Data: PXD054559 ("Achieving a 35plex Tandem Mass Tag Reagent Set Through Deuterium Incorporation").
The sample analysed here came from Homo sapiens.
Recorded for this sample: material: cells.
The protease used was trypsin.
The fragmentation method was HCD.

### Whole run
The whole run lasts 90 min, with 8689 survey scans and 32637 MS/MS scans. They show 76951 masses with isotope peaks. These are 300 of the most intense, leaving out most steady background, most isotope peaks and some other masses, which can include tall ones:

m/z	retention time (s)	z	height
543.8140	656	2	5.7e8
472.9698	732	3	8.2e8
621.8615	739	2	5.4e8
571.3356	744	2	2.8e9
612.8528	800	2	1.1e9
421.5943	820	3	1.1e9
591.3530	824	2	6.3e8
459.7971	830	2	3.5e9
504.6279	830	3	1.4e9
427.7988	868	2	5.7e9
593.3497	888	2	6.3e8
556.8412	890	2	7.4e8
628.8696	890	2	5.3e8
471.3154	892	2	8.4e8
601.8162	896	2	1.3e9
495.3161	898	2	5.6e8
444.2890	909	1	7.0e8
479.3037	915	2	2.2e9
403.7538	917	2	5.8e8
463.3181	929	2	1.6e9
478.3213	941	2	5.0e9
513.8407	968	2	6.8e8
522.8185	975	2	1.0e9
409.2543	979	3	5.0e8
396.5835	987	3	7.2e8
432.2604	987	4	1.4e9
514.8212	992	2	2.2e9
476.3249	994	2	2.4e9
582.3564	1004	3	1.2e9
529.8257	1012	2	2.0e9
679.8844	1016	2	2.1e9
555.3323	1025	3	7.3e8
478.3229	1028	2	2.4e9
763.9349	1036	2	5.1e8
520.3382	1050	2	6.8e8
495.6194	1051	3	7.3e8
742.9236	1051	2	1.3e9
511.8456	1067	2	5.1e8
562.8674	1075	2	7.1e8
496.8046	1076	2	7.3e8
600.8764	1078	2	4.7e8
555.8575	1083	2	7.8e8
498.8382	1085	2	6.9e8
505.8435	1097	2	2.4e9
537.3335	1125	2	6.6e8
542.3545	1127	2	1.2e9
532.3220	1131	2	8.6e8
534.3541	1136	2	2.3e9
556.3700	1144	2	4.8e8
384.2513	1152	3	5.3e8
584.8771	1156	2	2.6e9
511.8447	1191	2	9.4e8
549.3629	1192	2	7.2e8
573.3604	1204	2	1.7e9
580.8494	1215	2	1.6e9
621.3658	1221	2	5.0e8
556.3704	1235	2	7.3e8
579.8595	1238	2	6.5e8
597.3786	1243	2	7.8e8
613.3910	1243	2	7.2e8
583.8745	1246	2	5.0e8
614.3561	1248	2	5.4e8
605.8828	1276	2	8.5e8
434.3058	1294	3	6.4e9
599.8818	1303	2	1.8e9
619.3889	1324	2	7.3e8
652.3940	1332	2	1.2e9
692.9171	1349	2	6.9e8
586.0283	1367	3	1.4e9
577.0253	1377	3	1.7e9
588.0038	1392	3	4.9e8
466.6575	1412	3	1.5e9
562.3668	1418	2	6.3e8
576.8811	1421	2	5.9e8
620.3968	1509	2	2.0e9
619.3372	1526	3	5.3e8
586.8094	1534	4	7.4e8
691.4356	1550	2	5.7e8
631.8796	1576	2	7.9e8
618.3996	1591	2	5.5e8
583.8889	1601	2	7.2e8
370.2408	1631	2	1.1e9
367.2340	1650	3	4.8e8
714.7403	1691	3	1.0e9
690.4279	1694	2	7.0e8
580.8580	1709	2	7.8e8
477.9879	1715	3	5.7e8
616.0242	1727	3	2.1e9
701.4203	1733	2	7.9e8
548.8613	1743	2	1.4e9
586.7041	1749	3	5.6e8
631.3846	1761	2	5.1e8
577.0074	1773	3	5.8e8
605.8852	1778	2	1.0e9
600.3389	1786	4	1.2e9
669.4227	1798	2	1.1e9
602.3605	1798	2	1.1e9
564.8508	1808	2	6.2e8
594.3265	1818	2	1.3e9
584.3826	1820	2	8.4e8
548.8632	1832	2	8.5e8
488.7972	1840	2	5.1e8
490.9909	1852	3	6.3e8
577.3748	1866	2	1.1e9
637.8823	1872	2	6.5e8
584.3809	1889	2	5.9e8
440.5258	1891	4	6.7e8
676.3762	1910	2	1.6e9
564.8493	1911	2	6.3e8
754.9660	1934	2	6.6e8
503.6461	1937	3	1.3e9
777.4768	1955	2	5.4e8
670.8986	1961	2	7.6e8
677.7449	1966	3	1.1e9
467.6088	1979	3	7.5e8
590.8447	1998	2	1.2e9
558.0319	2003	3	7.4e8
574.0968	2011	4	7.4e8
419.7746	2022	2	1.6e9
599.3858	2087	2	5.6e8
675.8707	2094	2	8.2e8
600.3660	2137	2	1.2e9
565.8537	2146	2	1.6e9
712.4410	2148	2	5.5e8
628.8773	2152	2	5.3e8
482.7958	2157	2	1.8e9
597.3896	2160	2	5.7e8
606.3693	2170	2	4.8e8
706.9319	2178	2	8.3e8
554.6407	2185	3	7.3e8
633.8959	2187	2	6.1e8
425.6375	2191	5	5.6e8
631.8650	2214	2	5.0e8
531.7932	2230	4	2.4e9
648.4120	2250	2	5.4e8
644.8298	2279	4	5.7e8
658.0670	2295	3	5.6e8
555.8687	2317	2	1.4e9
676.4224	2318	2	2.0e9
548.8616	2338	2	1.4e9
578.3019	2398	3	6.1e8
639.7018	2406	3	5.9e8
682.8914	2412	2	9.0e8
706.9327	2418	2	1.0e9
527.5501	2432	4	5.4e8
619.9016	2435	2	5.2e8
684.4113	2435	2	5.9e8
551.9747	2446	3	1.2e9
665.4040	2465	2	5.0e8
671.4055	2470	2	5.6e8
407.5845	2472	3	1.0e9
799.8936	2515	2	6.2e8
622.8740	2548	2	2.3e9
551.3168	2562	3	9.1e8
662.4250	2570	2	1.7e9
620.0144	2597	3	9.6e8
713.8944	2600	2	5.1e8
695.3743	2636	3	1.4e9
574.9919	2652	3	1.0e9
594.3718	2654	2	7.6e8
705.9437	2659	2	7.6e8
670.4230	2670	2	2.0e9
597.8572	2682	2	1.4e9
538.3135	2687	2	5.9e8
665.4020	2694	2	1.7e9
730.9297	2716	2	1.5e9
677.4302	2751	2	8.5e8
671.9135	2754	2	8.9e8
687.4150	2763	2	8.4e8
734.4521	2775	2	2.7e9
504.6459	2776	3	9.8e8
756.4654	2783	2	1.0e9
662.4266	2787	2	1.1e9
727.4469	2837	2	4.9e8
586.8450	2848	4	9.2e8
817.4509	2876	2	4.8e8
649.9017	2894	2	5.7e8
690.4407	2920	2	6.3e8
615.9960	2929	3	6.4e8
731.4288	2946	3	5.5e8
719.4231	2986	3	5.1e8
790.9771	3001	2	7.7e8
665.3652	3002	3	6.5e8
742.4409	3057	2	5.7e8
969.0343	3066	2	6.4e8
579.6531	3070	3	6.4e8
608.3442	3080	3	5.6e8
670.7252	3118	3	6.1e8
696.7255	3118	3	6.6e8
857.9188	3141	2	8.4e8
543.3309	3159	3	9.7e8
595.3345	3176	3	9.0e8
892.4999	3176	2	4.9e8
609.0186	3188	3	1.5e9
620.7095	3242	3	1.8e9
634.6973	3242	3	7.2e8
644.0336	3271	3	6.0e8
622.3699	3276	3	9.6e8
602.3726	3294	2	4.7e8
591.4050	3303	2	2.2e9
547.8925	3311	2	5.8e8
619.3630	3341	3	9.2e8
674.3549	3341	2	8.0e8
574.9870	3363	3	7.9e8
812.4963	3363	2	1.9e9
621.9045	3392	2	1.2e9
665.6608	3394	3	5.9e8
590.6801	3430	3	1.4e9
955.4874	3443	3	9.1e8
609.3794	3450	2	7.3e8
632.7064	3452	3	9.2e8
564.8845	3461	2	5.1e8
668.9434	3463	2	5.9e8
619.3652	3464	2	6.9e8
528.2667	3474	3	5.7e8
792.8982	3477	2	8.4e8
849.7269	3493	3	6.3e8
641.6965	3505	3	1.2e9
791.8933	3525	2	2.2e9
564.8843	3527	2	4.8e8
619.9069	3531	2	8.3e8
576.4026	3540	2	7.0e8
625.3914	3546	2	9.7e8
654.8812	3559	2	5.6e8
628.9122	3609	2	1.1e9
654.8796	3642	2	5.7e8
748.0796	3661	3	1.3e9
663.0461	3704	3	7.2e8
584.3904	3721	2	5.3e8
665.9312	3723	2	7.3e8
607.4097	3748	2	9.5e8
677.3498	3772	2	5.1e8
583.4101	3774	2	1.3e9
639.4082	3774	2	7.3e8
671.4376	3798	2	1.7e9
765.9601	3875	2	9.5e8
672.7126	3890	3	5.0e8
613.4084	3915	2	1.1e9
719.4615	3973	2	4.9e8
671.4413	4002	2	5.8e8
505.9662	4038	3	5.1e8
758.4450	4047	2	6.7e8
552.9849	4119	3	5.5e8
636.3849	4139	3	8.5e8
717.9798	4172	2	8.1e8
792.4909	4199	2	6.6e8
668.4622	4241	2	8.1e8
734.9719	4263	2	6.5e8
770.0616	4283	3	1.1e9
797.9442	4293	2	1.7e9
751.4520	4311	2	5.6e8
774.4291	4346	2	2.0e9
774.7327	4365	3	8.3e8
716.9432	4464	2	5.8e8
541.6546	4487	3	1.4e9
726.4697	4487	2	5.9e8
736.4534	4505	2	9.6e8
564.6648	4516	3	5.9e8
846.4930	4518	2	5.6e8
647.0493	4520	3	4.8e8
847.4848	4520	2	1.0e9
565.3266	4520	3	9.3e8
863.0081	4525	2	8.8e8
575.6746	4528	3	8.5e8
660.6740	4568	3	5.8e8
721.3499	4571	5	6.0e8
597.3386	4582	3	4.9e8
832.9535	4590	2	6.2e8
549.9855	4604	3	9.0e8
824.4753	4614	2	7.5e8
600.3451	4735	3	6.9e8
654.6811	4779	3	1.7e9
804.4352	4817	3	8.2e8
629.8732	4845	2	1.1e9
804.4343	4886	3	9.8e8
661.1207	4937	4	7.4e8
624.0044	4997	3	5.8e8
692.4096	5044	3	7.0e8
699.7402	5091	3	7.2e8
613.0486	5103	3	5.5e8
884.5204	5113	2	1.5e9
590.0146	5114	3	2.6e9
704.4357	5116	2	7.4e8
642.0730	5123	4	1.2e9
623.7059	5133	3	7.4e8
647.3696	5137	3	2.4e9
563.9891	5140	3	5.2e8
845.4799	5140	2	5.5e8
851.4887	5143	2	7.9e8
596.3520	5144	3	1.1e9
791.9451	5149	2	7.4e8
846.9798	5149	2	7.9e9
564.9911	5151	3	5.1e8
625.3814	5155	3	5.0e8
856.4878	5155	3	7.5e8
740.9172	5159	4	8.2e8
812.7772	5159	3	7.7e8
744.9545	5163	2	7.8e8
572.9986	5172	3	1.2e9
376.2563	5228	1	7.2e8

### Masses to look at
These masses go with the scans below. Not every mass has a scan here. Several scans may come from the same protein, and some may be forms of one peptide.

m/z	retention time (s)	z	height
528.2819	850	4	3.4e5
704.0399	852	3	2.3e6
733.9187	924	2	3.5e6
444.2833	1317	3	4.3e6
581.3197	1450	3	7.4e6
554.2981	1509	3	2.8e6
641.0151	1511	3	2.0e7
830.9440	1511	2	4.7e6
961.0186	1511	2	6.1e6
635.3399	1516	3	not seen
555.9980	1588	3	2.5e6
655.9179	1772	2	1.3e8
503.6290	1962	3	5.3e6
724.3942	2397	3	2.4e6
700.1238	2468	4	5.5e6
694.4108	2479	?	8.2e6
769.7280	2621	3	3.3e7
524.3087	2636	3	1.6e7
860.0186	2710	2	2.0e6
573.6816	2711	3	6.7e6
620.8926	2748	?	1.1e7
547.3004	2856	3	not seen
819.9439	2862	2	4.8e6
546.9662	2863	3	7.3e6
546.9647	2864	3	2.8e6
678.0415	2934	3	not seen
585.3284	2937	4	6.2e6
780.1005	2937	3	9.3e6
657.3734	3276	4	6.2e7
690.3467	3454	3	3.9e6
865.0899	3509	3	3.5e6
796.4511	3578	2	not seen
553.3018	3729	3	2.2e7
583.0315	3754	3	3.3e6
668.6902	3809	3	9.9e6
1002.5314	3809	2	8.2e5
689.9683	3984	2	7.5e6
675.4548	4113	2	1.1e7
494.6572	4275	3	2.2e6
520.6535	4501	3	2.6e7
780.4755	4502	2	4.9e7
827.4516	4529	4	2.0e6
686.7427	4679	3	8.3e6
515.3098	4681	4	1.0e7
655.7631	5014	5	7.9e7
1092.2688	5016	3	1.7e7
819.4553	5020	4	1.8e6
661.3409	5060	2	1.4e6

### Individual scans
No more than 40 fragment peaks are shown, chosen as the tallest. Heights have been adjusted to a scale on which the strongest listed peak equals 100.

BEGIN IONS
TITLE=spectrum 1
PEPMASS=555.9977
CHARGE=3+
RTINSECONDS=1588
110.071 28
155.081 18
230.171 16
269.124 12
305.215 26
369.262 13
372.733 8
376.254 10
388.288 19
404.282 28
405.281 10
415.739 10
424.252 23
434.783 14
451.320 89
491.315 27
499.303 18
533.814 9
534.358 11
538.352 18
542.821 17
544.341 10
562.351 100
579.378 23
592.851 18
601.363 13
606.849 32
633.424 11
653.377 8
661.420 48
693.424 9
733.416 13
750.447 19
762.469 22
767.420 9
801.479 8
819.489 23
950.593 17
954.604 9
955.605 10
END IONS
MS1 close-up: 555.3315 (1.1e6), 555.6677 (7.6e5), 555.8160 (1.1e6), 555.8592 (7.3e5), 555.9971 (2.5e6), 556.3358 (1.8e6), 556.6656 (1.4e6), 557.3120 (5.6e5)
Peptide: (tmtpro)-VSAVTGPGNQK(tmtpro) (confidence 99%)
Protein: Centrosome-associated protein ALMS1 (ALMS1, Q8TCU4)
Explained peaks:
int. GP	155.08
int. PGN	269.12
tag ion	305.22
b1	404.28
y5-17^2	415.74
y5^2	424.25
y1	451.32
b2	491.32
a3	534.36
b3-18	544.34
b3	562.35
y2	579.38
a4	633.42
b4	661.42
y3	693.42
y4-17	733.42
y4	750.45
b5	762.47
b6-18	801.48
b6	819.49

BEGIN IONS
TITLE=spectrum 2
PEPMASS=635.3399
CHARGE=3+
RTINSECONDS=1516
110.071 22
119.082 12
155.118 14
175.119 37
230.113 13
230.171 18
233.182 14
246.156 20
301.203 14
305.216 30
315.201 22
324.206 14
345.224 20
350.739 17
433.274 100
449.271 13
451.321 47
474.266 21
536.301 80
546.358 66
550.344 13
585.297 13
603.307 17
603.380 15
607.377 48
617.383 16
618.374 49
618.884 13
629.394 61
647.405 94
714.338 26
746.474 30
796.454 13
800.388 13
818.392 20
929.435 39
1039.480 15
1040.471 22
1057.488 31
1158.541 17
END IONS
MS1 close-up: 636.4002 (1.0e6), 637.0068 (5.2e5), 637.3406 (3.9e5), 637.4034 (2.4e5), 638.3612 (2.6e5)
Peptide: (tmtpro)-QLTVTQQ(-nh3)SQEEVAR (confidence 50%) / (tmtpro)-QLTVTQ(-nh3)QSQEEVAR (confidence 20%)
Too few site-determining ions to place the modification firmly.
Protein: Huntingtin-interacting protein 1-related protein (HIP1R, O75146), if the peptide is right
Explained peaks (top candidate):
y1	175.12
int. TQ	230.11
y2	246.16
tag ion	305.22
y3	345.22
b1	433.27
y4	474.27
b2	546.36
y5-18	585.30
y5	603.31
b3-18	629.39
b3	647.41
y6-17	714.34
b4	746.47
y7-18	800.39
y7	818.39
y8	929.44
y9-18	1039.48
y9-17	1040.47
y9	1057.49
y10	1158.54

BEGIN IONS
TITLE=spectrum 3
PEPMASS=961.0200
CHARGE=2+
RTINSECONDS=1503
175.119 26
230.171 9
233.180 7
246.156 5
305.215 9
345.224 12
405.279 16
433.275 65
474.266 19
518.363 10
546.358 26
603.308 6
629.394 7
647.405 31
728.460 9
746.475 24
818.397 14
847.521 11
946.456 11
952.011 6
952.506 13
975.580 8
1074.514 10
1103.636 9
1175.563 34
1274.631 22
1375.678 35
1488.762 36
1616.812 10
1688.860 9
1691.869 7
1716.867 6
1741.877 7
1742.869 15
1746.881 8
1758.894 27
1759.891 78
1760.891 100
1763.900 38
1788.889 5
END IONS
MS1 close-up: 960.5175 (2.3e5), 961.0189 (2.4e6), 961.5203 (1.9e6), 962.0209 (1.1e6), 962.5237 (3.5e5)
Peptide: (tmtpro)-QLTVTQQSQEEVAR (confidence 99%)
Protein: Huntingtin-interacting protein 1-related protein (HIP1R, O75146)
Explained peaks:
y1	175.12
y2	246.16
tag ion	305.22
y3	345.22
a1	405.28
b1	433.28
y4	474.27
a2	518.36
b2	546.36
y5	603.31
b3-18	629.39
b3	647.41
b4-18	728.46
b4	746.48
y7	818.40
b5	847.52
y8	946.46
p-18^2	952.01
p-17^2	952.51
b6	975.58
y9	1074.51
b7	1103.64
y10	1175.56
y11	1274.63
y12	1375.68
y13	1488.76

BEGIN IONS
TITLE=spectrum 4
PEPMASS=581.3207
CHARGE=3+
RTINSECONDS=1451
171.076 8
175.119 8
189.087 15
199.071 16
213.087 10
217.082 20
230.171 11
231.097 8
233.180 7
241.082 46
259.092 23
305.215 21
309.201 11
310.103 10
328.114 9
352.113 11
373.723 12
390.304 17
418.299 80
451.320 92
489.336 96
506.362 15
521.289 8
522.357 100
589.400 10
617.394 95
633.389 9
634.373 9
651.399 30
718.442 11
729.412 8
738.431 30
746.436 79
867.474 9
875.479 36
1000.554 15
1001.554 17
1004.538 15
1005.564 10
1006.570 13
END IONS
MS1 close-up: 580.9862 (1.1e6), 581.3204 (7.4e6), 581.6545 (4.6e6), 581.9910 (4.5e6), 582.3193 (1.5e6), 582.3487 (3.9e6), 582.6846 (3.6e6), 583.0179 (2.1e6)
Peptide: (tmtpro)-LAQEEESEAK(tmtpro) (confidence 99%)
Protein: Pescadillo homolog (PES1, O00541)
Explained peaks:
int. ES-28	189.09
int. ES-18	199.07
int. ES	217.08
int. EE-28	231.10
int. EE-18	241.08
int. EE	259.09
tag ion	305.22
a1	390.30
b1	418.30
y1	451.32
b2	489.34
y2	522.36
a3	589.40
b3	617.39
y3-18	633.39
y3-17	634.37
y3	651.40
a4	718.44
b4-17	729.41
y4	738.43
b4	746.44
y5	867.47
b5	875.48

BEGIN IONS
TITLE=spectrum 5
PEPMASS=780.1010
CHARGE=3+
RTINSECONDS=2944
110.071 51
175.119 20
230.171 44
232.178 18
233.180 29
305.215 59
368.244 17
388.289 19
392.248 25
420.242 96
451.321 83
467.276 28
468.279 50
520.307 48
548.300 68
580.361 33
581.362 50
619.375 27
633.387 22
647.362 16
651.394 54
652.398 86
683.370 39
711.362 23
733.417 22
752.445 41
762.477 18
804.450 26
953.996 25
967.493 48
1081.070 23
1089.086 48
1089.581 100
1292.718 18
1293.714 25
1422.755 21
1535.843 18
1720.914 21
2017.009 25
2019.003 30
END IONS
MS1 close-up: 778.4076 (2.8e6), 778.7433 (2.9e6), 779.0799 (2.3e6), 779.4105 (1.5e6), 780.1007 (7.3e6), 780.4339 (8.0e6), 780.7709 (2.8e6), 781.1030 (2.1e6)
Peptide: (tmtpro)-SQVNALEGELEEQRK(tmtpro) (confidence 99%)
Protein: Huntingtin-interacting protein 1-related protein (HIP1R, O75146)
Explained peaks:
tag ion	305.22
y3^2	368.24
b1	392.25
y1	451.32
b2	520.31
b3	619.38
b4	733.42
b5	804.45
y8	1292.72
y8 M+1	1293.71

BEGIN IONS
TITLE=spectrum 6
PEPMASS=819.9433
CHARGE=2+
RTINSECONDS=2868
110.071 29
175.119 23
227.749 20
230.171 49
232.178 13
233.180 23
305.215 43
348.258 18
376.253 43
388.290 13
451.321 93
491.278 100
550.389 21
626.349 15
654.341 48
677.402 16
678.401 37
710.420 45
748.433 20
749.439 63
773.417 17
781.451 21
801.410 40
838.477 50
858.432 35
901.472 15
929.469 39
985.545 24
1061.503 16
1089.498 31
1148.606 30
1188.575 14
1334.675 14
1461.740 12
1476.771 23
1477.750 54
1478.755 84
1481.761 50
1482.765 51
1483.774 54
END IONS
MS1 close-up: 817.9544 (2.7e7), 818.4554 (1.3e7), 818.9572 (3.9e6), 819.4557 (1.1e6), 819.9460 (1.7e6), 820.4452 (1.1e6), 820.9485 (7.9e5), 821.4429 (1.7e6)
Peptide: (tmtpro)-ADYFGAC(cam)VK(tmtpro) (confidence 99%)
Protein: LIM domain-containing protein 1 (LIMD1, Q9UGP4)
Explained peaks:
tag ion	305.22
a1	348.26
b1	376.25
y1	451.32
b2	491.28
y2	550.39
a3	626.35
b3	654.34
y3	710.42
a4	773.42
y4	781.45
b4	801.41
y5	838.48
b5	858.43
a6	901.47
b6	929.47
y6	985.55
a7	1061.50
b7	1089.50
y7	1148.61
b8	1188.58

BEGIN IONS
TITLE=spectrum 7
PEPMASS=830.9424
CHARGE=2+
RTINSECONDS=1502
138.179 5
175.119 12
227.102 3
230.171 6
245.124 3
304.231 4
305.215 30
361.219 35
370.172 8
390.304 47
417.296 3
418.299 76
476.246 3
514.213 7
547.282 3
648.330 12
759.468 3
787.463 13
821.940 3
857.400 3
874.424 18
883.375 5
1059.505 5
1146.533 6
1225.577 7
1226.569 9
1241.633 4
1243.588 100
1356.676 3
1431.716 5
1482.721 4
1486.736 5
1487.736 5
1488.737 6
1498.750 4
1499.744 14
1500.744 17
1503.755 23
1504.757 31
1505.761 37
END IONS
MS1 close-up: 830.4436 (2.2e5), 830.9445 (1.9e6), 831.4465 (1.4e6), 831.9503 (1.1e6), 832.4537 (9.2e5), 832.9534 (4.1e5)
Peptide: (tmtpro)-IPSGQPETADVSR (confidence 99%)
Protein: Exopolyphosphatase PRUNE1 (PRUNE1, Q86TP1)
Explained peaks:
y1	175.12
int. PE	227.10
y2-17	245.12
tag ion	305.22
y3	361.22
int. PSGQ	370.17
a1	390.30
b1	418.30
y4	476.25
int. PETAD	514.21
y5	547.28
y6	648.33
a5	759.47
b5	787.46
p-18^2	821.94
y8-17	857.40
y8	874.42
y10	1059.51
y11	1146.53
y12-18	1225.58
y12-17	1226.57
y12	1243.59

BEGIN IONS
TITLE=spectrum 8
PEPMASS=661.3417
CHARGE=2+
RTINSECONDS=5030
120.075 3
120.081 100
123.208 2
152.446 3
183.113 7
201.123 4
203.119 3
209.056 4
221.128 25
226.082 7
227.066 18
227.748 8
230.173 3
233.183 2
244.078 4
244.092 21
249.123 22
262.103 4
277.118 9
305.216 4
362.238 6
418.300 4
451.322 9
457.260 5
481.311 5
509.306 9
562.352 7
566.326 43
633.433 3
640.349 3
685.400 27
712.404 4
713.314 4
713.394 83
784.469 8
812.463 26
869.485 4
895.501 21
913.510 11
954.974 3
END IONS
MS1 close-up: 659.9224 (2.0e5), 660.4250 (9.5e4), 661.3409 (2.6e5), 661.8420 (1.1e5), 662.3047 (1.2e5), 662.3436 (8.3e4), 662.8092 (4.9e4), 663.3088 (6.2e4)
Peptide: (tmtpro)-GFGFVTFEN (confidence 99%)
Protein: Isoform 6 of RNA binding protein fox-1 homolog 2 (RBFOX2, O43251-6) (or a close relative)
Explained peaks:
immonium F	120.08
int. VT-18	183.11
int. VT	201.12
int. TF-28	221.13
y2-18	244.09
int. TF	249.12
y2	262.10
int. FE	277.12
tag ion	305.22
b1	362.24
a2	481.31
b2	509.31
b3	566.33
a4	685.40
b4	713.39
a5	784.47
b5	812.46
b6-18	895.50
b6	913.51

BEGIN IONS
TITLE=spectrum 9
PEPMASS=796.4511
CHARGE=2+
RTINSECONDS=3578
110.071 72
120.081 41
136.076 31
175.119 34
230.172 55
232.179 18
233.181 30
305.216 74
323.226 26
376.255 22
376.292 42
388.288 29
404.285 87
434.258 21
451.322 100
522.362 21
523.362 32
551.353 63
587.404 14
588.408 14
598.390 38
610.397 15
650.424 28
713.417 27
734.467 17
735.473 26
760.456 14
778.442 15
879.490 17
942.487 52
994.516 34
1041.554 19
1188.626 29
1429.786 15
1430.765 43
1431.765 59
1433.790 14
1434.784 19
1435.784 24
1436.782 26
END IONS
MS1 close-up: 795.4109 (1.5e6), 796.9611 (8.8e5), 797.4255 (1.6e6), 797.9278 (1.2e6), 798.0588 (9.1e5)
Peptide: (tmtpro)-VFVGGDDFK(tmtpro) (confidence 99%)
Protein: Inositol-3-phosphate synthase 1 (ISYNA1, Q9NPH2)
Explained peaks:
immonium F	120.08
tag ion	305.22
a1	376.29
b1	404.29
y1	451.32
a2	523.36
b2	551.35
y2	598.39
b3	650.42
y3	713.42
b6	879.49
y6	942.49
b7	994.52
y7	1041.55
y8	1188.63

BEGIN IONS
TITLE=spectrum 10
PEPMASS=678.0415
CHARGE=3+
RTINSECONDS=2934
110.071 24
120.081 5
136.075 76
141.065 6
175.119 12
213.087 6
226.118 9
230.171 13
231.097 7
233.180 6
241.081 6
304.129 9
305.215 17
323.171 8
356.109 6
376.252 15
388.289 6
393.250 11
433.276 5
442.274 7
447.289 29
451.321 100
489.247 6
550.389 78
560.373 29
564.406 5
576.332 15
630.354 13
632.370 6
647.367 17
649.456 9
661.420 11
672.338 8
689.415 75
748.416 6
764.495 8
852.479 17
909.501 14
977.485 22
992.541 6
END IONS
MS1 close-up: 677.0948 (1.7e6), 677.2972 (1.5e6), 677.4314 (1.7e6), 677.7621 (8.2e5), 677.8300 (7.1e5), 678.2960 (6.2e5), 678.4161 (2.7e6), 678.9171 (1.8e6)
Peptide: (tmtpro)-AAIEYGTEEDVVK(tmtpro) (confidence 99%)
Protein: Neurobeachin (NBEA, Q8NFP9)
Explained peaks:
immonium Y	136.08
int. TE-18	213.09
int. TE	231.10
tag ion	305.22
b1	376.25
b2	447.29
y1	451.32
y2	550.39
b3	560.37
y3	649.46
a4	661.42
b4	689.42
b5	852.48
b6	909.50
b7-18	992.54

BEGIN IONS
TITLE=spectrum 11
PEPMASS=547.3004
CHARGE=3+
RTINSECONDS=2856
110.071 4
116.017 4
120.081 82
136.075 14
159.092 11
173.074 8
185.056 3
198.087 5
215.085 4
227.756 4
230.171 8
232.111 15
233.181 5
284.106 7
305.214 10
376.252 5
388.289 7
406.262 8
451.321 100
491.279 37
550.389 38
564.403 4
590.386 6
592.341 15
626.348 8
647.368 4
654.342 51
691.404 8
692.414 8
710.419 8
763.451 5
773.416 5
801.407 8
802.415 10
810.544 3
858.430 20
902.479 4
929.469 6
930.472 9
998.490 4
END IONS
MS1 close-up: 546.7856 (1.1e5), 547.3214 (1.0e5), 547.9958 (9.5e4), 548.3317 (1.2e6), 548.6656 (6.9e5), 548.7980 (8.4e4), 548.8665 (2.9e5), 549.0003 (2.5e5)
Peptide: (tmtpro)-ADYFGAC(cam)VK(tmtpro) at M+1 (confidence 99%)
Protein: LIM domain-containing protein 1 (LIMD1, Q9UGP4)
Explained peaks:
immonium F	120.08
immonium Y	136.08
tag ion	305.21
b1	376.25
y1	451.32
b2	491.28
y2	550.39
a3	626.35
b3	654.34
y3	710.42
y4-18	763.45
a4	773.42
b4	801.41
b4 M+1	802.42
b5	858.43
b6	929.47
b6 M+1	930.47

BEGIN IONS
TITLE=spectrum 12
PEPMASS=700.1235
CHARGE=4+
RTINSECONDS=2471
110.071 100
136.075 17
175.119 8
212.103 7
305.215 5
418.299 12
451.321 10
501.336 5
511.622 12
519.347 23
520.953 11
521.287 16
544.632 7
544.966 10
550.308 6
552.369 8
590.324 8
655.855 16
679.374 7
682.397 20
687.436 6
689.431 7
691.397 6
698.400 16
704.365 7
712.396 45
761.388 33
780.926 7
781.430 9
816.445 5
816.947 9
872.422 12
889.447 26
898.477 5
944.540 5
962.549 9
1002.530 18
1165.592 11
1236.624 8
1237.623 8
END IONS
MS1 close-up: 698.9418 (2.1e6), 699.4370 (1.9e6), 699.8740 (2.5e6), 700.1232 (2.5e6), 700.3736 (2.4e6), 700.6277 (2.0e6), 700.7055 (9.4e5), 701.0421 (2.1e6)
Peptide: (tmtpro)-LTPASSTHPNLHAYLQGNTQVSR at M+1 (confidence 99%)
Protein: Exopolyphosphatase PRUNE1 (PRUNE1, Q86TP1)
Explained peaks:
immonium H	110.07
immonium Y	136.08
y1	175.12
int. PN	212.10
tag ion	305.22
b1	418.30
b2-18	501.34
b2	519.35
b12^3	520.95
b12^3 M+1	521.29
b13^3	544.63
b13^3 M+1	544.97
b8^2	550.31
y5	590.32
b10^2	655.86
b16^3	679.37
b4	687.44
y6	704.37
b11^2	712.40
y7	761.39
b12^2	780.93
b12^2 M+1	781.43
b13^2	816.45
b13^2 M+1	816.95
y8-17	872.42
y8	889.45
b7-18	944.54
b7	962.55
y9	1002.53
y10	1165.59
y11	1236.62
y11 M+1	1237.62

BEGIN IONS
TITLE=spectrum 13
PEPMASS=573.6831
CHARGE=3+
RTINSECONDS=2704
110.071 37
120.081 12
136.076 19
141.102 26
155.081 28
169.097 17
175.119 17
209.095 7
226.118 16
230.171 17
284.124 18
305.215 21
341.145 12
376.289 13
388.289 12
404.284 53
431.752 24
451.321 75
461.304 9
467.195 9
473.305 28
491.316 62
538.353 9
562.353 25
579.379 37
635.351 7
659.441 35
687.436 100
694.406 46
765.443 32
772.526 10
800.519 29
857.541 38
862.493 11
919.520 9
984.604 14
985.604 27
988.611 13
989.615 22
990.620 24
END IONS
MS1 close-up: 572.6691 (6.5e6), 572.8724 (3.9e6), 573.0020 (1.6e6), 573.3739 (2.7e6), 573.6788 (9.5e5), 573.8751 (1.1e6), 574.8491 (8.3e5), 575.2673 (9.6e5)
Peptide: (tmtpro)-VSPVLGPADQK(tmtpro) (confidence 99%)
Protein: Centrosome-associated protein ALMS1 (ALMS1, Q8TCU4)
Explained peaks:
int. PA-28	141.10
int. GP	155.08
int. PA	169.10
int. GPA	226.12
int. PAD	284.12
tag ion	305.22
int. GPAD	341.15
a1	376.29
b1	404.28
y5^2	431.75
y1	451.32
b2-18	473.31
b2	491.32
y2-17	562.35
y2	579.38
a4	659.44
b4	687.44
y3	694.41
y4	765.44
a5	772.53
b5	800.52
b6	857.54
y5	862.49
y6	919.52

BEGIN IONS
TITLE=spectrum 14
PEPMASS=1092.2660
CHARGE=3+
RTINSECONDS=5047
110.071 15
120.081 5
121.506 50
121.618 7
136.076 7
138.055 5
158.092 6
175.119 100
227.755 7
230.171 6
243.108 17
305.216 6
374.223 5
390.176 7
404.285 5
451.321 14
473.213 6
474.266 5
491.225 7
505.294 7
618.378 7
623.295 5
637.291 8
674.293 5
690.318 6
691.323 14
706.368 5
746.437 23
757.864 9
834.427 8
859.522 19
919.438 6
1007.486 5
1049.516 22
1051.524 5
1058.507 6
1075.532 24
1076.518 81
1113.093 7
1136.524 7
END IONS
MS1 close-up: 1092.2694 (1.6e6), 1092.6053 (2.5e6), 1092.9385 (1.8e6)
Peptide: (tmtpro)-AELQLPPPPPPGHYGAWAAQELQAK(tmtpro) (confidence 60%)
Protein: Splicing factor 3B subunit 2 (SF3B2, Q13435), if the peptide is right
Explained peaks:
immonium H	110.07
immonium Y	136.08
tag ion	305.22
y1	451.32
b2	505.29
b3	618.38
b4	746.44
b5	859.52

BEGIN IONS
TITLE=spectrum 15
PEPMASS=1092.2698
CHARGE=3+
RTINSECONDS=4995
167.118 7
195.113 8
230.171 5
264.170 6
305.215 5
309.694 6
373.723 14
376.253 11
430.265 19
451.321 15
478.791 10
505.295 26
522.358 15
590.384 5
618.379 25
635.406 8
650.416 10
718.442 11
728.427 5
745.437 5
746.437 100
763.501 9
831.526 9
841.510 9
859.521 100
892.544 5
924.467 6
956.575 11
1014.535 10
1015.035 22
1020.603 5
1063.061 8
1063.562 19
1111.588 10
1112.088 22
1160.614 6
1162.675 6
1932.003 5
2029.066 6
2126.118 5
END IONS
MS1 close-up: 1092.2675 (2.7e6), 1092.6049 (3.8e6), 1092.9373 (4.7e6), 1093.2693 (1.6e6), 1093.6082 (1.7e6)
Peptide: (tmtpro)-AELQLPPPPPPGHYGAWAAQELQAK(tmtpro) (confidence 99%)
Protein: Splicing factor 3B subunit 2 (SF3B2, Q13435)
Explained peaks:
int. PP-28	167.12
int. PP	195.11
tag ion	305.22
b1	376.25
y1	451.32
b2	505.30
y2	522.36
a3	590.38
b3	618.38
y3	650.42
a4	718.44
b4-18	728.43
b4	746.44
y4	763.50
a5	831.53
b5-18	841.51
b5	859.52
y5	892.54
b6	956.58
y16^2	1014.54
y16^2 M+1	1015.04
y6	1020.60
y17^2	1063.06
y17^2 M+1	1063.56
y18^2	1111.59
y18^2 M+1	1112.09
y8	1162.68

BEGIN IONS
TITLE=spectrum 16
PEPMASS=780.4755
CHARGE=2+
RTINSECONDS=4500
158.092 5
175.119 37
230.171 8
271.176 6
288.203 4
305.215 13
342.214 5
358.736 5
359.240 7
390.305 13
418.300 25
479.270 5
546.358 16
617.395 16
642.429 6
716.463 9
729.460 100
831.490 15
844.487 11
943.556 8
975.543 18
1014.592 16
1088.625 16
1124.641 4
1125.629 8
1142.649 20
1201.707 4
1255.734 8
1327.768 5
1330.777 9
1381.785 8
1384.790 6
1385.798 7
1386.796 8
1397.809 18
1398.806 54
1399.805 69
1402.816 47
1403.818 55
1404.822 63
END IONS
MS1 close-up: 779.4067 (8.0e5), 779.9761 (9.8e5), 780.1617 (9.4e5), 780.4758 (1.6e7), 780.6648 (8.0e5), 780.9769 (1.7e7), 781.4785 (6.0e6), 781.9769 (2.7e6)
Peptide: (tmtpro)-LQAVDSGLIALR (confidence 99%)
Protein: Structural maintenance of chromosomes protein 5 (SMC5, Q8IY18)
Explained peaks:
y1-17	158.09
y1	175.12
y2-17	271.18
y2	288.20
tag ion	305.22
y3-17	342.21
y3	359.24
a1	390.31
b1	418.30
b2	546.36
b3	617.40
y6	642.43
b4	716.46
y7	729.46
b5	831.49
y8	844.49
y9	943.56
b7	975.54
y10	1014.59
b8	1088.63
y11-18	1124.64
y11-17	1125.63
y11	1142.65
b9	1201.71

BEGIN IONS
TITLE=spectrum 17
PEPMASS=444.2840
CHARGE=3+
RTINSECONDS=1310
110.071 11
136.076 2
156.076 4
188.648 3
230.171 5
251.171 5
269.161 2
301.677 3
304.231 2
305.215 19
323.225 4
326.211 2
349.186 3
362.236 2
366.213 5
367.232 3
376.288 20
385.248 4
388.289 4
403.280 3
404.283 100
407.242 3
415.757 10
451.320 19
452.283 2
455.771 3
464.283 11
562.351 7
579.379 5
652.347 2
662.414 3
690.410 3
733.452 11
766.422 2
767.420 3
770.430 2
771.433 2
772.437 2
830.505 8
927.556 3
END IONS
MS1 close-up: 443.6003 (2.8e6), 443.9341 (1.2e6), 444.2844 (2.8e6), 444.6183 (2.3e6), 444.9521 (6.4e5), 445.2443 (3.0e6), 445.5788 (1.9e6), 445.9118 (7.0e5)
Peptide: (tmtpro)-VPPAT(-h2o)QK(tmtpro) (confidence 85%)
Protein: Hsc70-interacting protein (ST13, P50502) (or a close relative)
Explained peaks:
tag ion	305.22
int. PPAT(-h2o)	349.19
y4^2	367.23
a1	376.29
b1	404.28
y5-17^2	407.24
y5^2	415.76
y1	451.32
y6-17^2	455.77
y6^2	464.28
y2-17	562.35
y2	579.38
y3	662.41
y4	733.45
y5	830.51
y6	927.56

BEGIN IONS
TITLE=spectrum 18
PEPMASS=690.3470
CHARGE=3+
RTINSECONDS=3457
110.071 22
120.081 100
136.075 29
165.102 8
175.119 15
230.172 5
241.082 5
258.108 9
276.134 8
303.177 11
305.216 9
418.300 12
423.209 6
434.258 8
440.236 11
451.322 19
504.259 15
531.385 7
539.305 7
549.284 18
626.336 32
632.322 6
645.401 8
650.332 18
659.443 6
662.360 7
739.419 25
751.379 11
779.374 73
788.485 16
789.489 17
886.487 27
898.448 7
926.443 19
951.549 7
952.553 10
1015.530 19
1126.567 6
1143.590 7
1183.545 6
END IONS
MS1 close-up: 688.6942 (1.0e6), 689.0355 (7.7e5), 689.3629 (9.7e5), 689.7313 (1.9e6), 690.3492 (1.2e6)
Peptide: (tmtpro)-EDTEFQEFLSVHQR (confidence 99%)
Protein: Probable RNA-binding protein 19 (RBM19, Q9Y4C8)
Explained peaks:
immonium H	110.07
immonium F	120.08
y1	175.12
int. QE	258.11
int. FQ	276.13
y2	303.18
tag ion	305.22
y3-17	423.21
b1	434.26
y3	440.24
y4	539.31
b2	549.28
y5	626.34
b3-18	632.32
b3	650.33
y6	739.42
a4	751.38
b4	779.37
y7	886.49
a5	898.45
b5	926.44
y8	1015.53
y9-17	1126.57
y9	1143.59
b7	1183.55
Apparently also in the isolation window: (tmtpro)-ILQEYITQEGHK(tmtpro), 3+, precursor 689.73. Ions: y1 451.32, b2 531.39, y3 645.40, b3 659.44, b4 788.49, b5 951.55

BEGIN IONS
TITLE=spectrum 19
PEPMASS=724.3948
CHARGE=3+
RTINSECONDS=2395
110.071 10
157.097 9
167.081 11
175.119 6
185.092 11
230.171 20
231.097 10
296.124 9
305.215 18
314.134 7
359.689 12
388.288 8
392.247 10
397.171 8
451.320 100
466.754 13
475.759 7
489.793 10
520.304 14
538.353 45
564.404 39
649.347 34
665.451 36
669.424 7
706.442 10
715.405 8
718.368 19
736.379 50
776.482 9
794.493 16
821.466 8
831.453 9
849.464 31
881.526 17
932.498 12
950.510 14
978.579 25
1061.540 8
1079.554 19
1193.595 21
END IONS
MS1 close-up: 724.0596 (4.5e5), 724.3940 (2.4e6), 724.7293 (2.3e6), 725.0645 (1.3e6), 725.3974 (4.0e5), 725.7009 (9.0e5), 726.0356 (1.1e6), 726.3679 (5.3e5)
Peptide: (tmtpro)-SQESLTENPSETLK(tmtpro) (confidence 99%)
Protein: Neurobeachin (NBEA, Q8NFP9)
Explained peaks:
int. PS-28	157.10
int. PS-18	167.08
int. PS	185.09
int. TE	231.10
int. PSE-18	296.12
tag ion	305.22
int. PSE	314.13
b1	392.25
y1	451.32
y6^2	489.79
b2	520.30
y2	564.40
b3	649.35
y3	665.45
b4-18	718.37
b4	736.38
y4-18	776.48
y4	794.49
a5	821.47
b5-18	831.45
b5	849.46
y5	881.53
b6-18	932.50
b6	950.51
y6	978.58
b7-18	1061.54
b7	1079.55
b8	1193.60

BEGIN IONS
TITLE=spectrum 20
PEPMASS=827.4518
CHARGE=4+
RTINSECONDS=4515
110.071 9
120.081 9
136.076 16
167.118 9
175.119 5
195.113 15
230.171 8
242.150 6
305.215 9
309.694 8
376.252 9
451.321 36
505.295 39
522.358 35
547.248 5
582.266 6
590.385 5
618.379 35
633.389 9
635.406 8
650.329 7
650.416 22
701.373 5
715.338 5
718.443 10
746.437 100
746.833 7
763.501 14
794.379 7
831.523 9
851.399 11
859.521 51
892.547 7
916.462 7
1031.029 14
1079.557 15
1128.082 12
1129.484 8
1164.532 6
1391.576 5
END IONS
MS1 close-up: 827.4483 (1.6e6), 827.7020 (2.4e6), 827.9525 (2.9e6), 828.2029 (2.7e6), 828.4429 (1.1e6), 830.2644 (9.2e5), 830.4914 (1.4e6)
Peptide: (tmtpro)-AELQLPPPPPPGHYGAW(diox)AAQELQAK(tmtpro) (confidence 30%)
Protein: Splicing factor 3B subunit 2 (SF3B2, Q13435), if the peptide is right
Explained peaks:
immonium H	110.07
immonium Y	136.08
int. PP-28	167.12
int. PP	195.11
int. LQ	242.15
tag ion	305.22
b1	376.25
y1	451.32
b2	505.30
y2	522.36
a3	590.39
b3	618.38
y3-17	633.39
y3	650.42
a4	718.44
b4	746.44
y4	763.50
a5	831.52
b5	859.52
y5	892.55

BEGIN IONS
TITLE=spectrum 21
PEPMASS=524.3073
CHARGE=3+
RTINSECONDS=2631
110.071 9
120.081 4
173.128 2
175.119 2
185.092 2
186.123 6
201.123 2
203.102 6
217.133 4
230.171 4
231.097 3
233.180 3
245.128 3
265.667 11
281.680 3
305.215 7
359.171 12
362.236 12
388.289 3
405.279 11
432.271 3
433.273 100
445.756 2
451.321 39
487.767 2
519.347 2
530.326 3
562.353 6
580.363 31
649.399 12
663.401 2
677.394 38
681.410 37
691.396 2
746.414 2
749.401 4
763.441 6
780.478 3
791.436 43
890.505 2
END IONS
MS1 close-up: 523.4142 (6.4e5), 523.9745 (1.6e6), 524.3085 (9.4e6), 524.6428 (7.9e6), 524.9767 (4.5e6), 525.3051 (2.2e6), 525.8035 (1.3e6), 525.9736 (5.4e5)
Peptide: (tmtpro)-GAPFNVTEK(tmtpro) (confidence 99%)
Protein: Probable RNA-binding protein 19 (RBM19, Q9Y4C8)
Explained peaks:
immonium F	120.08
int. VT-28	173.13
int. VT	201.12
int. TE-28	203.10
int. PF-28	217.13
int. TE	231.10
int. PF	245.13
y2-18^2	281.68
tag ion	305.22
int. PFN	359.17
b1	362.24
a2	405.28
b2	433.27
y1	451.32
b3	530.33
y2-18	562.35
y2	580.36
a4	649.40
y3-18	663.40
b4	677.39
y3	681.41
a5	763.44
y4	780.48
b5	791.44
b6	890.51

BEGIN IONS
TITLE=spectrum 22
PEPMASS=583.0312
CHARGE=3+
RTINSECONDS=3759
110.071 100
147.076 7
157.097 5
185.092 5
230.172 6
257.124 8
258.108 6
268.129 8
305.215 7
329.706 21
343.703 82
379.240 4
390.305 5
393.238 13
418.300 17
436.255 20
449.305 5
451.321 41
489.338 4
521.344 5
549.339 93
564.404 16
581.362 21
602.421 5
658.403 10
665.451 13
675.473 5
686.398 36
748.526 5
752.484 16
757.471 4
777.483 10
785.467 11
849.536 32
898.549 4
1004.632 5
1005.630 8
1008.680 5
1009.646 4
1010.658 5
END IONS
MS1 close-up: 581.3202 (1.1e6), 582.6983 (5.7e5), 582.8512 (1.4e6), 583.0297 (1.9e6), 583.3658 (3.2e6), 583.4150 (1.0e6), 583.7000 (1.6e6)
Peptide: (tmtpro)-MLHVLPSTIK(tmtpro) (confidence 99%)
Protein: Probable RNA-binding protein 19 (RBM19, Q9Y4C8)
Explained peaks:
immonium H	110.07
int. PS-28	157.10
int. PS	185.09
tag ion	305.22
b3^2	343.70
b4^2	393.24
b1	436.26
y1	451.32
a2	521.34
b2	549.34
y2	564.40
a3	658.40
y3	665.45
b3	686.40
y4	752.48
a4	757.47
b4	785.47
y5	849.54
b5	898.55

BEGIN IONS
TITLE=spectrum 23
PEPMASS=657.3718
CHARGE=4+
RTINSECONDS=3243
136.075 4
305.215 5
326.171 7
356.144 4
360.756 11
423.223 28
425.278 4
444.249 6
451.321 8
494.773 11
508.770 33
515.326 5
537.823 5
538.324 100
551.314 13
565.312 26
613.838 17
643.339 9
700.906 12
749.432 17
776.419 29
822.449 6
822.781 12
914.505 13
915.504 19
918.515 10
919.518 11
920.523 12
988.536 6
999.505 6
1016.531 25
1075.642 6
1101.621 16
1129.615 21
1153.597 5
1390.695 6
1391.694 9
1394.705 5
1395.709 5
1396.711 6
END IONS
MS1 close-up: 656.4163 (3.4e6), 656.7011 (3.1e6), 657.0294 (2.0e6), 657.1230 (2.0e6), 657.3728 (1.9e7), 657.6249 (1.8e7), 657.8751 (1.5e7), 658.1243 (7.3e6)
Peptide: (tmtpro)-RAPEEELPPLDPEEIRK(tmtpro) (confidence 99%)
Protein: Isoform 2 of Ribonucleoprotein PTB-binding 1 (RAVER1, Q8IY67-2) (or a close relative)
Explained peaks:
tag ion	305.22
int. PLD	326.17
int. PEE	356.14
y3^2	360.76
int. PPLD	423.22
y4^2	425.28
b5^2	444.25
y1	451.32
b6^2	508.77
b2-17	515.33
y6^2	538.32
b7^2	565.31
b8^2	613.84
y9^2	700.91
y10^2	749.43
b11^2	776.42
a6	988.54
b6-17	999.51
b6	1016.53
y6	1075.64
a7	1101.62
b7	1129.62

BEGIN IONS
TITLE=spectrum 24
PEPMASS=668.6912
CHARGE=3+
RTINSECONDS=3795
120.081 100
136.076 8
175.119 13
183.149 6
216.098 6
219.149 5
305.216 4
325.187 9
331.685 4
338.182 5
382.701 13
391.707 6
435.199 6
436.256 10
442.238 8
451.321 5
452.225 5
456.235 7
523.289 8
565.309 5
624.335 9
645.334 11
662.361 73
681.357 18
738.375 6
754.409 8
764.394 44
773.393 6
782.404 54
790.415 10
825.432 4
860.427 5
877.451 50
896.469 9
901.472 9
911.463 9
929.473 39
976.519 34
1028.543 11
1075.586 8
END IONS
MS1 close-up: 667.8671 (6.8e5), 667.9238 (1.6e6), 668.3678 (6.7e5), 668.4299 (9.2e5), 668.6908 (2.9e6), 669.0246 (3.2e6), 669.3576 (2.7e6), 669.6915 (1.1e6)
Peptide: (tmtpro)-MSTGTFVVSQPLNYR (confidence 99%)
Protein: 4-trimethylaminobutyraldehyde dehydrogenase (ALDH9A1, P49189)
Explained peaks:
immonium F	120.08
immonium Y	136.08
y1	175.12
int. SQ	216.10
tag ion	305.22
int. PLN	325.19
y5^2	331.69
y2	338.18
y3-17	435.20
b1	436.26
y3	452.23
b2	523.29
y4	565.31
b3	624.34
y5-17	645.33
y5	662.36
b4	681.36
a5	754.41
b5-18	764.39
y6-17	773.39
b5	782.40
y6	790.42
y7-17	860.43
y7	877.45
a6	901.47
b6-18	911.46
b6	929.47
y8	976.52
b7	1028.54
y9	1075.59

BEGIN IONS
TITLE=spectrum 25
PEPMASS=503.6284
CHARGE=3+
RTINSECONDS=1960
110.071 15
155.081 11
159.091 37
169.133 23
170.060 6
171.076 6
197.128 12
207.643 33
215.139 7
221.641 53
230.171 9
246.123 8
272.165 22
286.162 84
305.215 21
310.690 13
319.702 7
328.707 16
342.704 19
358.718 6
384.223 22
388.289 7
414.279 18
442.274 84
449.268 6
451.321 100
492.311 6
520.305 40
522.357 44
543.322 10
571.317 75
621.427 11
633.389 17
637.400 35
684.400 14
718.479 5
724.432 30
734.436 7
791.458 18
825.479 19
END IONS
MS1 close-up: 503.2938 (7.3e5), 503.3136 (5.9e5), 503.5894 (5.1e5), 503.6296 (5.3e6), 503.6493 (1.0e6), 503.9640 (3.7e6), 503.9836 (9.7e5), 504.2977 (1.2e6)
Peptide: (tmtpro)-HELTSWK(tmtpro) (confidence 99%)
Protein: Cotranscriptional regulator ARB2A (ARB2A, Q8WUF8)
Explained peaks:
immonium H	110.07
immonium W	159.09
int. LT-18	197.13
int. LT	215.14
b1^2	221.64
b2^2	286.16
tag ion	305.22
y2-17^2	310.69
b3^2	342.70
b4-18^2	384.22
a1	414.28
b1	442.27
y1	451.32
a2	543.32
b2	571.32
y2	637.40
b3	684.40
y3	724.43
y4	825.48

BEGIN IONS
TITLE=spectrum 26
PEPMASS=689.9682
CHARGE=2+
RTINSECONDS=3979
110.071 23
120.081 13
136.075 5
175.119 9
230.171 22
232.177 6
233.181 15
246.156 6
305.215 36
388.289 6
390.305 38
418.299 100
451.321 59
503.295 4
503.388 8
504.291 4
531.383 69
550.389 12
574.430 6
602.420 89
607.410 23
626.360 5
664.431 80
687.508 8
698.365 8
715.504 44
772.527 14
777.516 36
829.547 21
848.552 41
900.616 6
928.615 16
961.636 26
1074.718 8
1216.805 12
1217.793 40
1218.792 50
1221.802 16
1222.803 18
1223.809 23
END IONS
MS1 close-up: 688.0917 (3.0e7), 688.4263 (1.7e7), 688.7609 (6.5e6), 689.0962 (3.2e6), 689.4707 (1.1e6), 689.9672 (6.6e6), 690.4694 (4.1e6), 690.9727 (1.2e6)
Peptide: (tmtpro)-LIAIGGVK(tmtpro) (confidence 99%)
Protein: PDZ domain-containing protein 8 (PDZD8, Q8NEN9)
Explained peaks:
tag ion	305.22
a1	390.31
b1	418.30
y1	451.32
a2	503.39
b2	531.38
y2	550.39
a3	574.43
b3	602.42
y3	607.41
y4	664.43
a4	687.51
b4	715.50
b5	772.53
y5	777.52
b6	829.55
y6	848.55
a7	900.62
b7	928.62
y7	961.64

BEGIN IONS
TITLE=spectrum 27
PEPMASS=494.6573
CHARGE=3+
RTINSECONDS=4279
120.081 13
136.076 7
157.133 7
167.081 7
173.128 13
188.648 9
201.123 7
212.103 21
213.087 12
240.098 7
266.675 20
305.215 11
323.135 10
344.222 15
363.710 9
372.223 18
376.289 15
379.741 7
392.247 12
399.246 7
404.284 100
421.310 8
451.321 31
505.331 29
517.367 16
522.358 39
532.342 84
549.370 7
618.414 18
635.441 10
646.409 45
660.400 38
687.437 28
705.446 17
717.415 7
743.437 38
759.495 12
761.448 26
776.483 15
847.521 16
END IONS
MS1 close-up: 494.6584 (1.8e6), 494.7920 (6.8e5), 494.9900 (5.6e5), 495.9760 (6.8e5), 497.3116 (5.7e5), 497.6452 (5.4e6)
Peptide: (tmtpro)-SLLSAALAK(tmtpro) (confidence 99%)
Protein: PDZ domain-containing protein 8 (PDZD8, Q8NEN9)
Explained peaks:
tag ion	305.22
b1	392.25
y1	451.32
b2	505.33
y2	522.36
b3	618.41
y3	635.44
b4-18	687.44
b4	705.45
b5	776.48
b6	847.52

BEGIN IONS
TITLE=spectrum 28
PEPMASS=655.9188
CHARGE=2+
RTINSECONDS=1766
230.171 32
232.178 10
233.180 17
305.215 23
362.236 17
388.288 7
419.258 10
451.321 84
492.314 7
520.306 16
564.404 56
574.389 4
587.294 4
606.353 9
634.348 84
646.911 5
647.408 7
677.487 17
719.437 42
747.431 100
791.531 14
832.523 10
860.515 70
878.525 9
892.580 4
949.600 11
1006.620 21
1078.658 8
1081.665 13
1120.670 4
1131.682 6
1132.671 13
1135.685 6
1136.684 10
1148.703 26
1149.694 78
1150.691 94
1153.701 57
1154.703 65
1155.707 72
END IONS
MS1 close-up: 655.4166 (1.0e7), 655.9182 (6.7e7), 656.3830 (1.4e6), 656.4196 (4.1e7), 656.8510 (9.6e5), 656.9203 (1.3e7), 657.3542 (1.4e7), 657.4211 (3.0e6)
Peptide: (tmtpro)-GGTNIIK(tmtpro) (confidence 99%)
Protein: Casein kinase II subunit alpha' (CSNK2A2, P19784)
Explained peaks:
tag ion	305.22
b1	362.24
b2	419.26
y1	451.32
a3	492.31
b3	520.31
y2	564.40
a4	606.35
b4	634.35
p-18^2	646.91
p-17^2	647.41
y3	677.49
a5	719.44
b5	747.43
y4	791.53
a6	832.52
b6	860.52
y5	892.58
y6	949.60

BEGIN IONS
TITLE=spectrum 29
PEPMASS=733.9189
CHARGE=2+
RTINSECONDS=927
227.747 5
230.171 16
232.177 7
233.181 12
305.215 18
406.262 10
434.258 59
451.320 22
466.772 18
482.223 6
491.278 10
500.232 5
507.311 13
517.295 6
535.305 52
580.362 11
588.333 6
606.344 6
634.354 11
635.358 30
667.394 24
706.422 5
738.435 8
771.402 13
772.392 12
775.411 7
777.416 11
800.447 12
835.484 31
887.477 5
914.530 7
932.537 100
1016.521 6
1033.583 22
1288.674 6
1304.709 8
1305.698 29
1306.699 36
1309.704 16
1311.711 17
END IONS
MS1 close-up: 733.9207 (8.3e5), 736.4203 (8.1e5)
Peptide: (tmtpro)-ETPPASEK(tmtpro) (confidence 99%)
Protein: 5-aminolevulinate synthase, non-specific, mitochondrial (ALAS1, P13196)
Explained peaks:
tag ion	305.22
a1	406.26
b1	434.26
y1	451.32
y6^2	466.77
int. PPASE	482.22
a2	507.31
y7^2	517.30
b2	535.31
y2	580.36
y3	667.39
y4	738.44
b5	800.45
y5	835.48
b6	887.48
y6-18	914.53
y6	932.54
b7	1016.52
y7	1033.58

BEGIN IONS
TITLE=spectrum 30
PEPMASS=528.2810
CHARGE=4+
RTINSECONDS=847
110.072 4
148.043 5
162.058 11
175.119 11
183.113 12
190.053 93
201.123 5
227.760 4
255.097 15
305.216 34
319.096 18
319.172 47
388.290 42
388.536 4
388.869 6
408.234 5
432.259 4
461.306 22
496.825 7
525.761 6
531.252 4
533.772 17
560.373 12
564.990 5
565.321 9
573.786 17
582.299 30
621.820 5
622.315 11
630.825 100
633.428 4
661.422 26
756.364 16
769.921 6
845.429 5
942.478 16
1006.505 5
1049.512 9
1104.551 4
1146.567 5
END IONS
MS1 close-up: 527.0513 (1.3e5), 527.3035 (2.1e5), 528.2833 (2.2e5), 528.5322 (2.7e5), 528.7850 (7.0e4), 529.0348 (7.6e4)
Peptide: (ac)-M(ox)EVK(tmtpro)PPPGRPQPDSGR (confidence 99%)
Protein: Heterogeneous nuclear ribonucleoprotein A3 (HNRNPA3, P51991)
Explained peaks:
a1	162.06
y1	175.12
b1	190.05
b2-64	255.10
tag ion	305.22
b2	319.10
y3	319.17
y11^3	388.54
int. PPGR	408.23
y5	531.25
y10^2	533.77
y13^3	564.99
y13^3 M+1	565.32
y11-17^2	573.79
y11^2	582.30
y12-18^2	621.82
y12-17^2	622.32
y12^2	630.83
int. EVK(tmtpro)	661.42
y7	756.36
y10-17	1049.51
y11-17	1146.57

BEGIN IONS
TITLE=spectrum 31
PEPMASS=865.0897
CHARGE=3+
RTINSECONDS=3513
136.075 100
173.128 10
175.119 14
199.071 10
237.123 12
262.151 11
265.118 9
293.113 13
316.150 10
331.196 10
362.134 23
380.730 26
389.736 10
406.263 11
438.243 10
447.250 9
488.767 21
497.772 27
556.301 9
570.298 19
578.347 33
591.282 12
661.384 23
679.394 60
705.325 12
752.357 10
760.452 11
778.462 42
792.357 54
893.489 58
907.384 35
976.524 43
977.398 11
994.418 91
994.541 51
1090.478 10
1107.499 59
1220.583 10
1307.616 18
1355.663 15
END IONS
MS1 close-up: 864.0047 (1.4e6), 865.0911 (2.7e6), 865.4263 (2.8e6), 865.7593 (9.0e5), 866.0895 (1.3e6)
Peptide: (tmtpro)-TTATVDTYESLLSDSNSNQSR (confidence 99%)
Protein: DENN domain-containing protein 4C (DENND4C, Q5VZ89)
Explained peaks:
immonium Y	136.08
y1	175.12
int. TY-28	237.12
y2	262.15
int. TY	265.12
int. YE	293.11
int. TVD	316.15
b1	406.26
b3	578.35
y5	591.28
b4-18	661.38
b4	679.39
y6	705.33
b5-18	760.45
b5	778.46
y7	792.36
b6	893.49
y8	907.38
b7-18	976.52
y9-17	977.40
y9	994.42
b7	994.54
y10-17	1090.48
y10	1107.50
y11	1220.58
y12	1307.62
b10-18	1355.66

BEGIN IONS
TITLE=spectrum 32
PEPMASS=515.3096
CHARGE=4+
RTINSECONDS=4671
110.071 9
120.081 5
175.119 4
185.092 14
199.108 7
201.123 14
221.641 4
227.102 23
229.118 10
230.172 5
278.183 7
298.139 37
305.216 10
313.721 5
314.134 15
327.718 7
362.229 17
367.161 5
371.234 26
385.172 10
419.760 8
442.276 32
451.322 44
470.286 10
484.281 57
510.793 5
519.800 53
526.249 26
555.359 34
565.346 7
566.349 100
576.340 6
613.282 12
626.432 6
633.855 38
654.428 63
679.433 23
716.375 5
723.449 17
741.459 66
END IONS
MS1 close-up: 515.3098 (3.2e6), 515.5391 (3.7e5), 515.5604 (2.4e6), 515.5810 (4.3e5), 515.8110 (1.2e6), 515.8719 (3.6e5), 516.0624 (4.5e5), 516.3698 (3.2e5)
Peptide: (tmtpro)-HLVSPEALDLLDK(tmtpro) (confidence 99%)
Protein: Casein kinase II subunit alpha' (CSNK2A2, P19784)
Explained peaks:
immonium H	110.07
int. SP	185.09
int. PE-28	199.11
int. LD-28	201.12
b1^2	221.64
int. PE	227.10
int. LD	229.12
b2^2	278.18
int. PEA	298.14
tag ion	305.22
int. SPE	314.13
b3^2	327.72
b4-18^2	362.23
b4^2	371.23
int. SPEA	385.17
b5^2	419.76
b1	442.28
y1	451.32
b6^2	484.28
b7-18^2	510.79
b7^2	519.80
int. PEALD	526.25
b2	555.36
y2	566.35
b8^2	576.34
a3	626.43
b9^2	633.86
b3	654.43
y3	679.43
b4-18	723.45
b4	741.46

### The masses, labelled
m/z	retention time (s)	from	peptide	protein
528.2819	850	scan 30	(ac)-M(ox)EVK(tmtpro)PPPGRPQPDSGR	HNRNPA3
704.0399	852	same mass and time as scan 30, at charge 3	(ac)-M(ox)EVK(tmtpro)PPPGRPQPDSGR	HNRNPA3
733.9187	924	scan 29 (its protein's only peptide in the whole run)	(tmtpro)-ETPPASEK(tmtpro)	ALAS1 (rests on one peptide)
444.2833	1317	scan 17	(tmtpro)-VPPAT(-h2o)QK(tmtpro)	ST13 (or a close relative)
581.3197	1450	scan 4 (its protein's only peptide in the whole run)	(tmtpro)-LAQEEESEAK(tmtpro)	PES1 (rests on one peptide)
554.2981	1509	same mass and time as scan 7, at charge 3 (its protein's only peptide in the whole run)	(tmtpro)-IPSGQPETADVSR	PRUNE1 (rests on one peptide)
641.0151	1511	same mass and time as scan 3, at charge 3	(tmtpro)-QLTVTQQSQEEVAR	HIP1R
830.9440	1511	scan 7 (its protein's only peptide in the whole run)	(tmtpro)-IPSGQPETADVSR	PRUNE1 (rests on one peptide)
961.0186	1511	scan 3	(tmtpro)-QLTVTQQSQEEVAR	HIP1R
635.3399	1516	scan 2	(tmtpro)-QLTVTQQ(-nh3)SQEEVAR (only a guess)	HIP1R, if the peptide is right
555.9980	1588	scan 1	(tmtpro)-VSAVTGPGNQK(tmtpro)	ALMS1
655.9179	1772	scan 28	(tmtpro)-GGTNIIK(tmtpro)	CSNK2A2
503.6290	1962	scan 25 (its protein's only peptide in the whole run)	(tmtpro)-HELTSWK(tmtpro)	ARB2A (rests on one peptide)
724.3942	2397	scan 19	(tmtpro)-SQESLTENPSETLK(tmtpro)	NBEA
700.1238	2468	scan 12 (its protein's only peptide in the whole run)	(tmtpro)-LTPASSTHPNLHAYLQGNTQVSR at M+1	PRUNE1 (rests on one peptide)
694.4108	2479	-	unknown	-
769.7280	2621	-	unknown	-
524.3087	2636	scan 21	(tmtpro)-GAPFNVTEK(tmtpro)	RBM19
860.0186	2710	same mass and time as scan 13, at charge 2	(tmtpro)-VSPVLGPADQK(tmtpro)	ALMS1
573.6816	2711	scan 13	(tmtpro)-VSPVLGPADQK(tmtpro)	ALMS1
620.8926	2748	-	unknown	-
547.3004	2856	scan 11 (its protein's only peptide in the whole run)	(tmtpro)-ADYFGAC(cam)VK(tmtpro) at M+1	LIMD1 (rests on one peptide)
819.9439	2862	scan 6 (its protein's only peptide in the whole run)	(tmtpro)-ADYFGAC(cam)VK(tmtpro)	LIMD1 (rests on one peptide)
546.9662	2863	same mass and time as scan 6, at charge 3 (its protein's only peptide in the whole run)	(tmtpro)-ADYFGAC(cam)VK(tmtpro)	LIMD1 (rests on one peptide)
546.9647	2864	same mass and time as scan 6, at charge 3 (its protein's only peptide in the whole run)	(tmtpro)-ADYFGAC(cam)VK(tmtpro)	LIMD1 (rests on one peptide)
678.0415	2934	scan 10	(tmtpro)-AAIEYGTEEDVVK(tmtpro)	NBEA
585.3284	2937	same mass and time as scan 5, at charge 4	(tmtpro)-SQVNALEGELEEQRK(tmtpro)	HIP1R
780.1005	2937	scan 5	(tmtpro)-SQVNALEGELEEQRK(tmtpro)	HIP1R
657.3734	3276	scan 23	(tmtpro)-RAPEEELPPLDPEEIRK(tmtpro)	RAVER1 (or a close relative)
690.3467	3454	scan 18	(tmtpro)-EDTEFQEFLSVHQR	RBM19
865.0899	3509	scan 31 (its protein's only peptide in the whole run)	(tmtpro)-TTATVDTYESLLSDSNSNQSR	DENND4C (rests on one peptide)
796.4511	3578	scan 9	(tmtpro)-VFVGGDDFK(tmtpro)	ISYNA1
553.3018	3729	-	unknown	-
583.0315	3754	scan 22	(tmtpro)-MLHVLPSTIK(tmtpro)	RBM19
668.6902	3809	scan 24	(tmtpro)-MSTGTFVVSQPLNYR	ALDH9A1
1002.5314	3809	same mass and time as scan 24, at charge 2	(tmtpro)-MSTGTFVVSQPLNYR	ALDH9A1
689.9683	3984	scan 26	(tmtpro)-LIAIGGVK(tmtpro)	PDZD8
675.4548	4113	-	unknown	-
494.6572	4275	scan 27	(tmtpro)-SLLSAALAK(tmtpro)	PDZD8
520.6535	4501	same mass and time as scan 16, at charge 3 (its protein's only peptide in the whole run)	(tmtpro)-LQAVDSGLIALR	SMC5 (rests on one peptide)
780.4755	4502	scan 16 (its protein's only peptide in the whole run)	(tmtpro)-LQAVDSGLIALR	SMC5 (rests on one peptide)
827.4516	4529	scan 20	(tmtpro)-AELQLPPPPPPGHYGAW(diox)AAQELQAK(tmtpro) (only a guess)	SF3B2, if the peptide is right
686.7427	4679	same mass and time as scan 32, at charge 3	(tmtpro)-HLVSPEALDLLDK(tmtpro)	CSNK2A2
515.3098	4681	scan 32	(tmtpro)-HLVSPEALDLLDK(tmtpro)	CSNK2A2
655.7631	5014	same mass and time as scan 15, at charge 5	(tmtpro)-AELQLPPPPPPGHYGAWAAQELQAK(tmtpro)	SF3B2
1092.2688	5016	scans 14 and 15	(tmtpro)-AELQLPPPPPPGHYGAWAAQELQAK(tmtpro)	SF3B2
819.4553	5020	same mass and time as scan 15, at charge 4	(tmtpro)-AELQLPPPPPPGHYGAWAAQELQAK(tmtpro)	SF3B2
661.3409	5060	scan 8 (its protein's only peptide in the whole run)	(tmtpro)-GFGFVTFEN	RBFOX2 (or a close relative) (rests on one peptide)

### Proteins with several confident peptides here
- Scans 1 and 13: 2 peptides of Centrosome-associated protein ALMS1 (ALMS1, Q8TCU4). These scans cover residues 1171-1181 and 1218-1228 of its 4168 residues.
- Scans 3 and 5: 2 peptides of Huntingtin-interacting protein 1-related protein (HIP1R, O75146). These scans cover residues 386-400 and 474-487 of its 1068 residues. Scan 2 may belong here too.
- Scans 7 and 12: 2 peptides of Exopolyphosphatase PRUNE1 (PRUNE1, Q86TP1). These scans cover residues 326-348 and 368-380 of its 453 residues.
- Scans 10 and 19: 2 peptides of Neurobeachin (NBEA, Q8NFP9). These scans cover residues 1714-1727 and 2097-2109 of its 2946 residues.
- Scans 18, 21 and 22: 3 peptides of Probable RNA-binding protein 19 (RBM19, Q9Y4C8). These scans cover residues 129-142, 300-308 and 472-481 of its 960 residues.
- Scans 26 and 27: 2 peptides of PDZ domain-containing protein 8 (PDZD8, Q8NEN9). These scans cover residues 416-423 and 1071-1079 of its 1154 residues.
- Scans 28 and 32: 2 peptides of Casein kinase II subunit alpha' (CSNK2A2, P19784). These scans cover residues 91-97 and 292-304 of its 350 residues.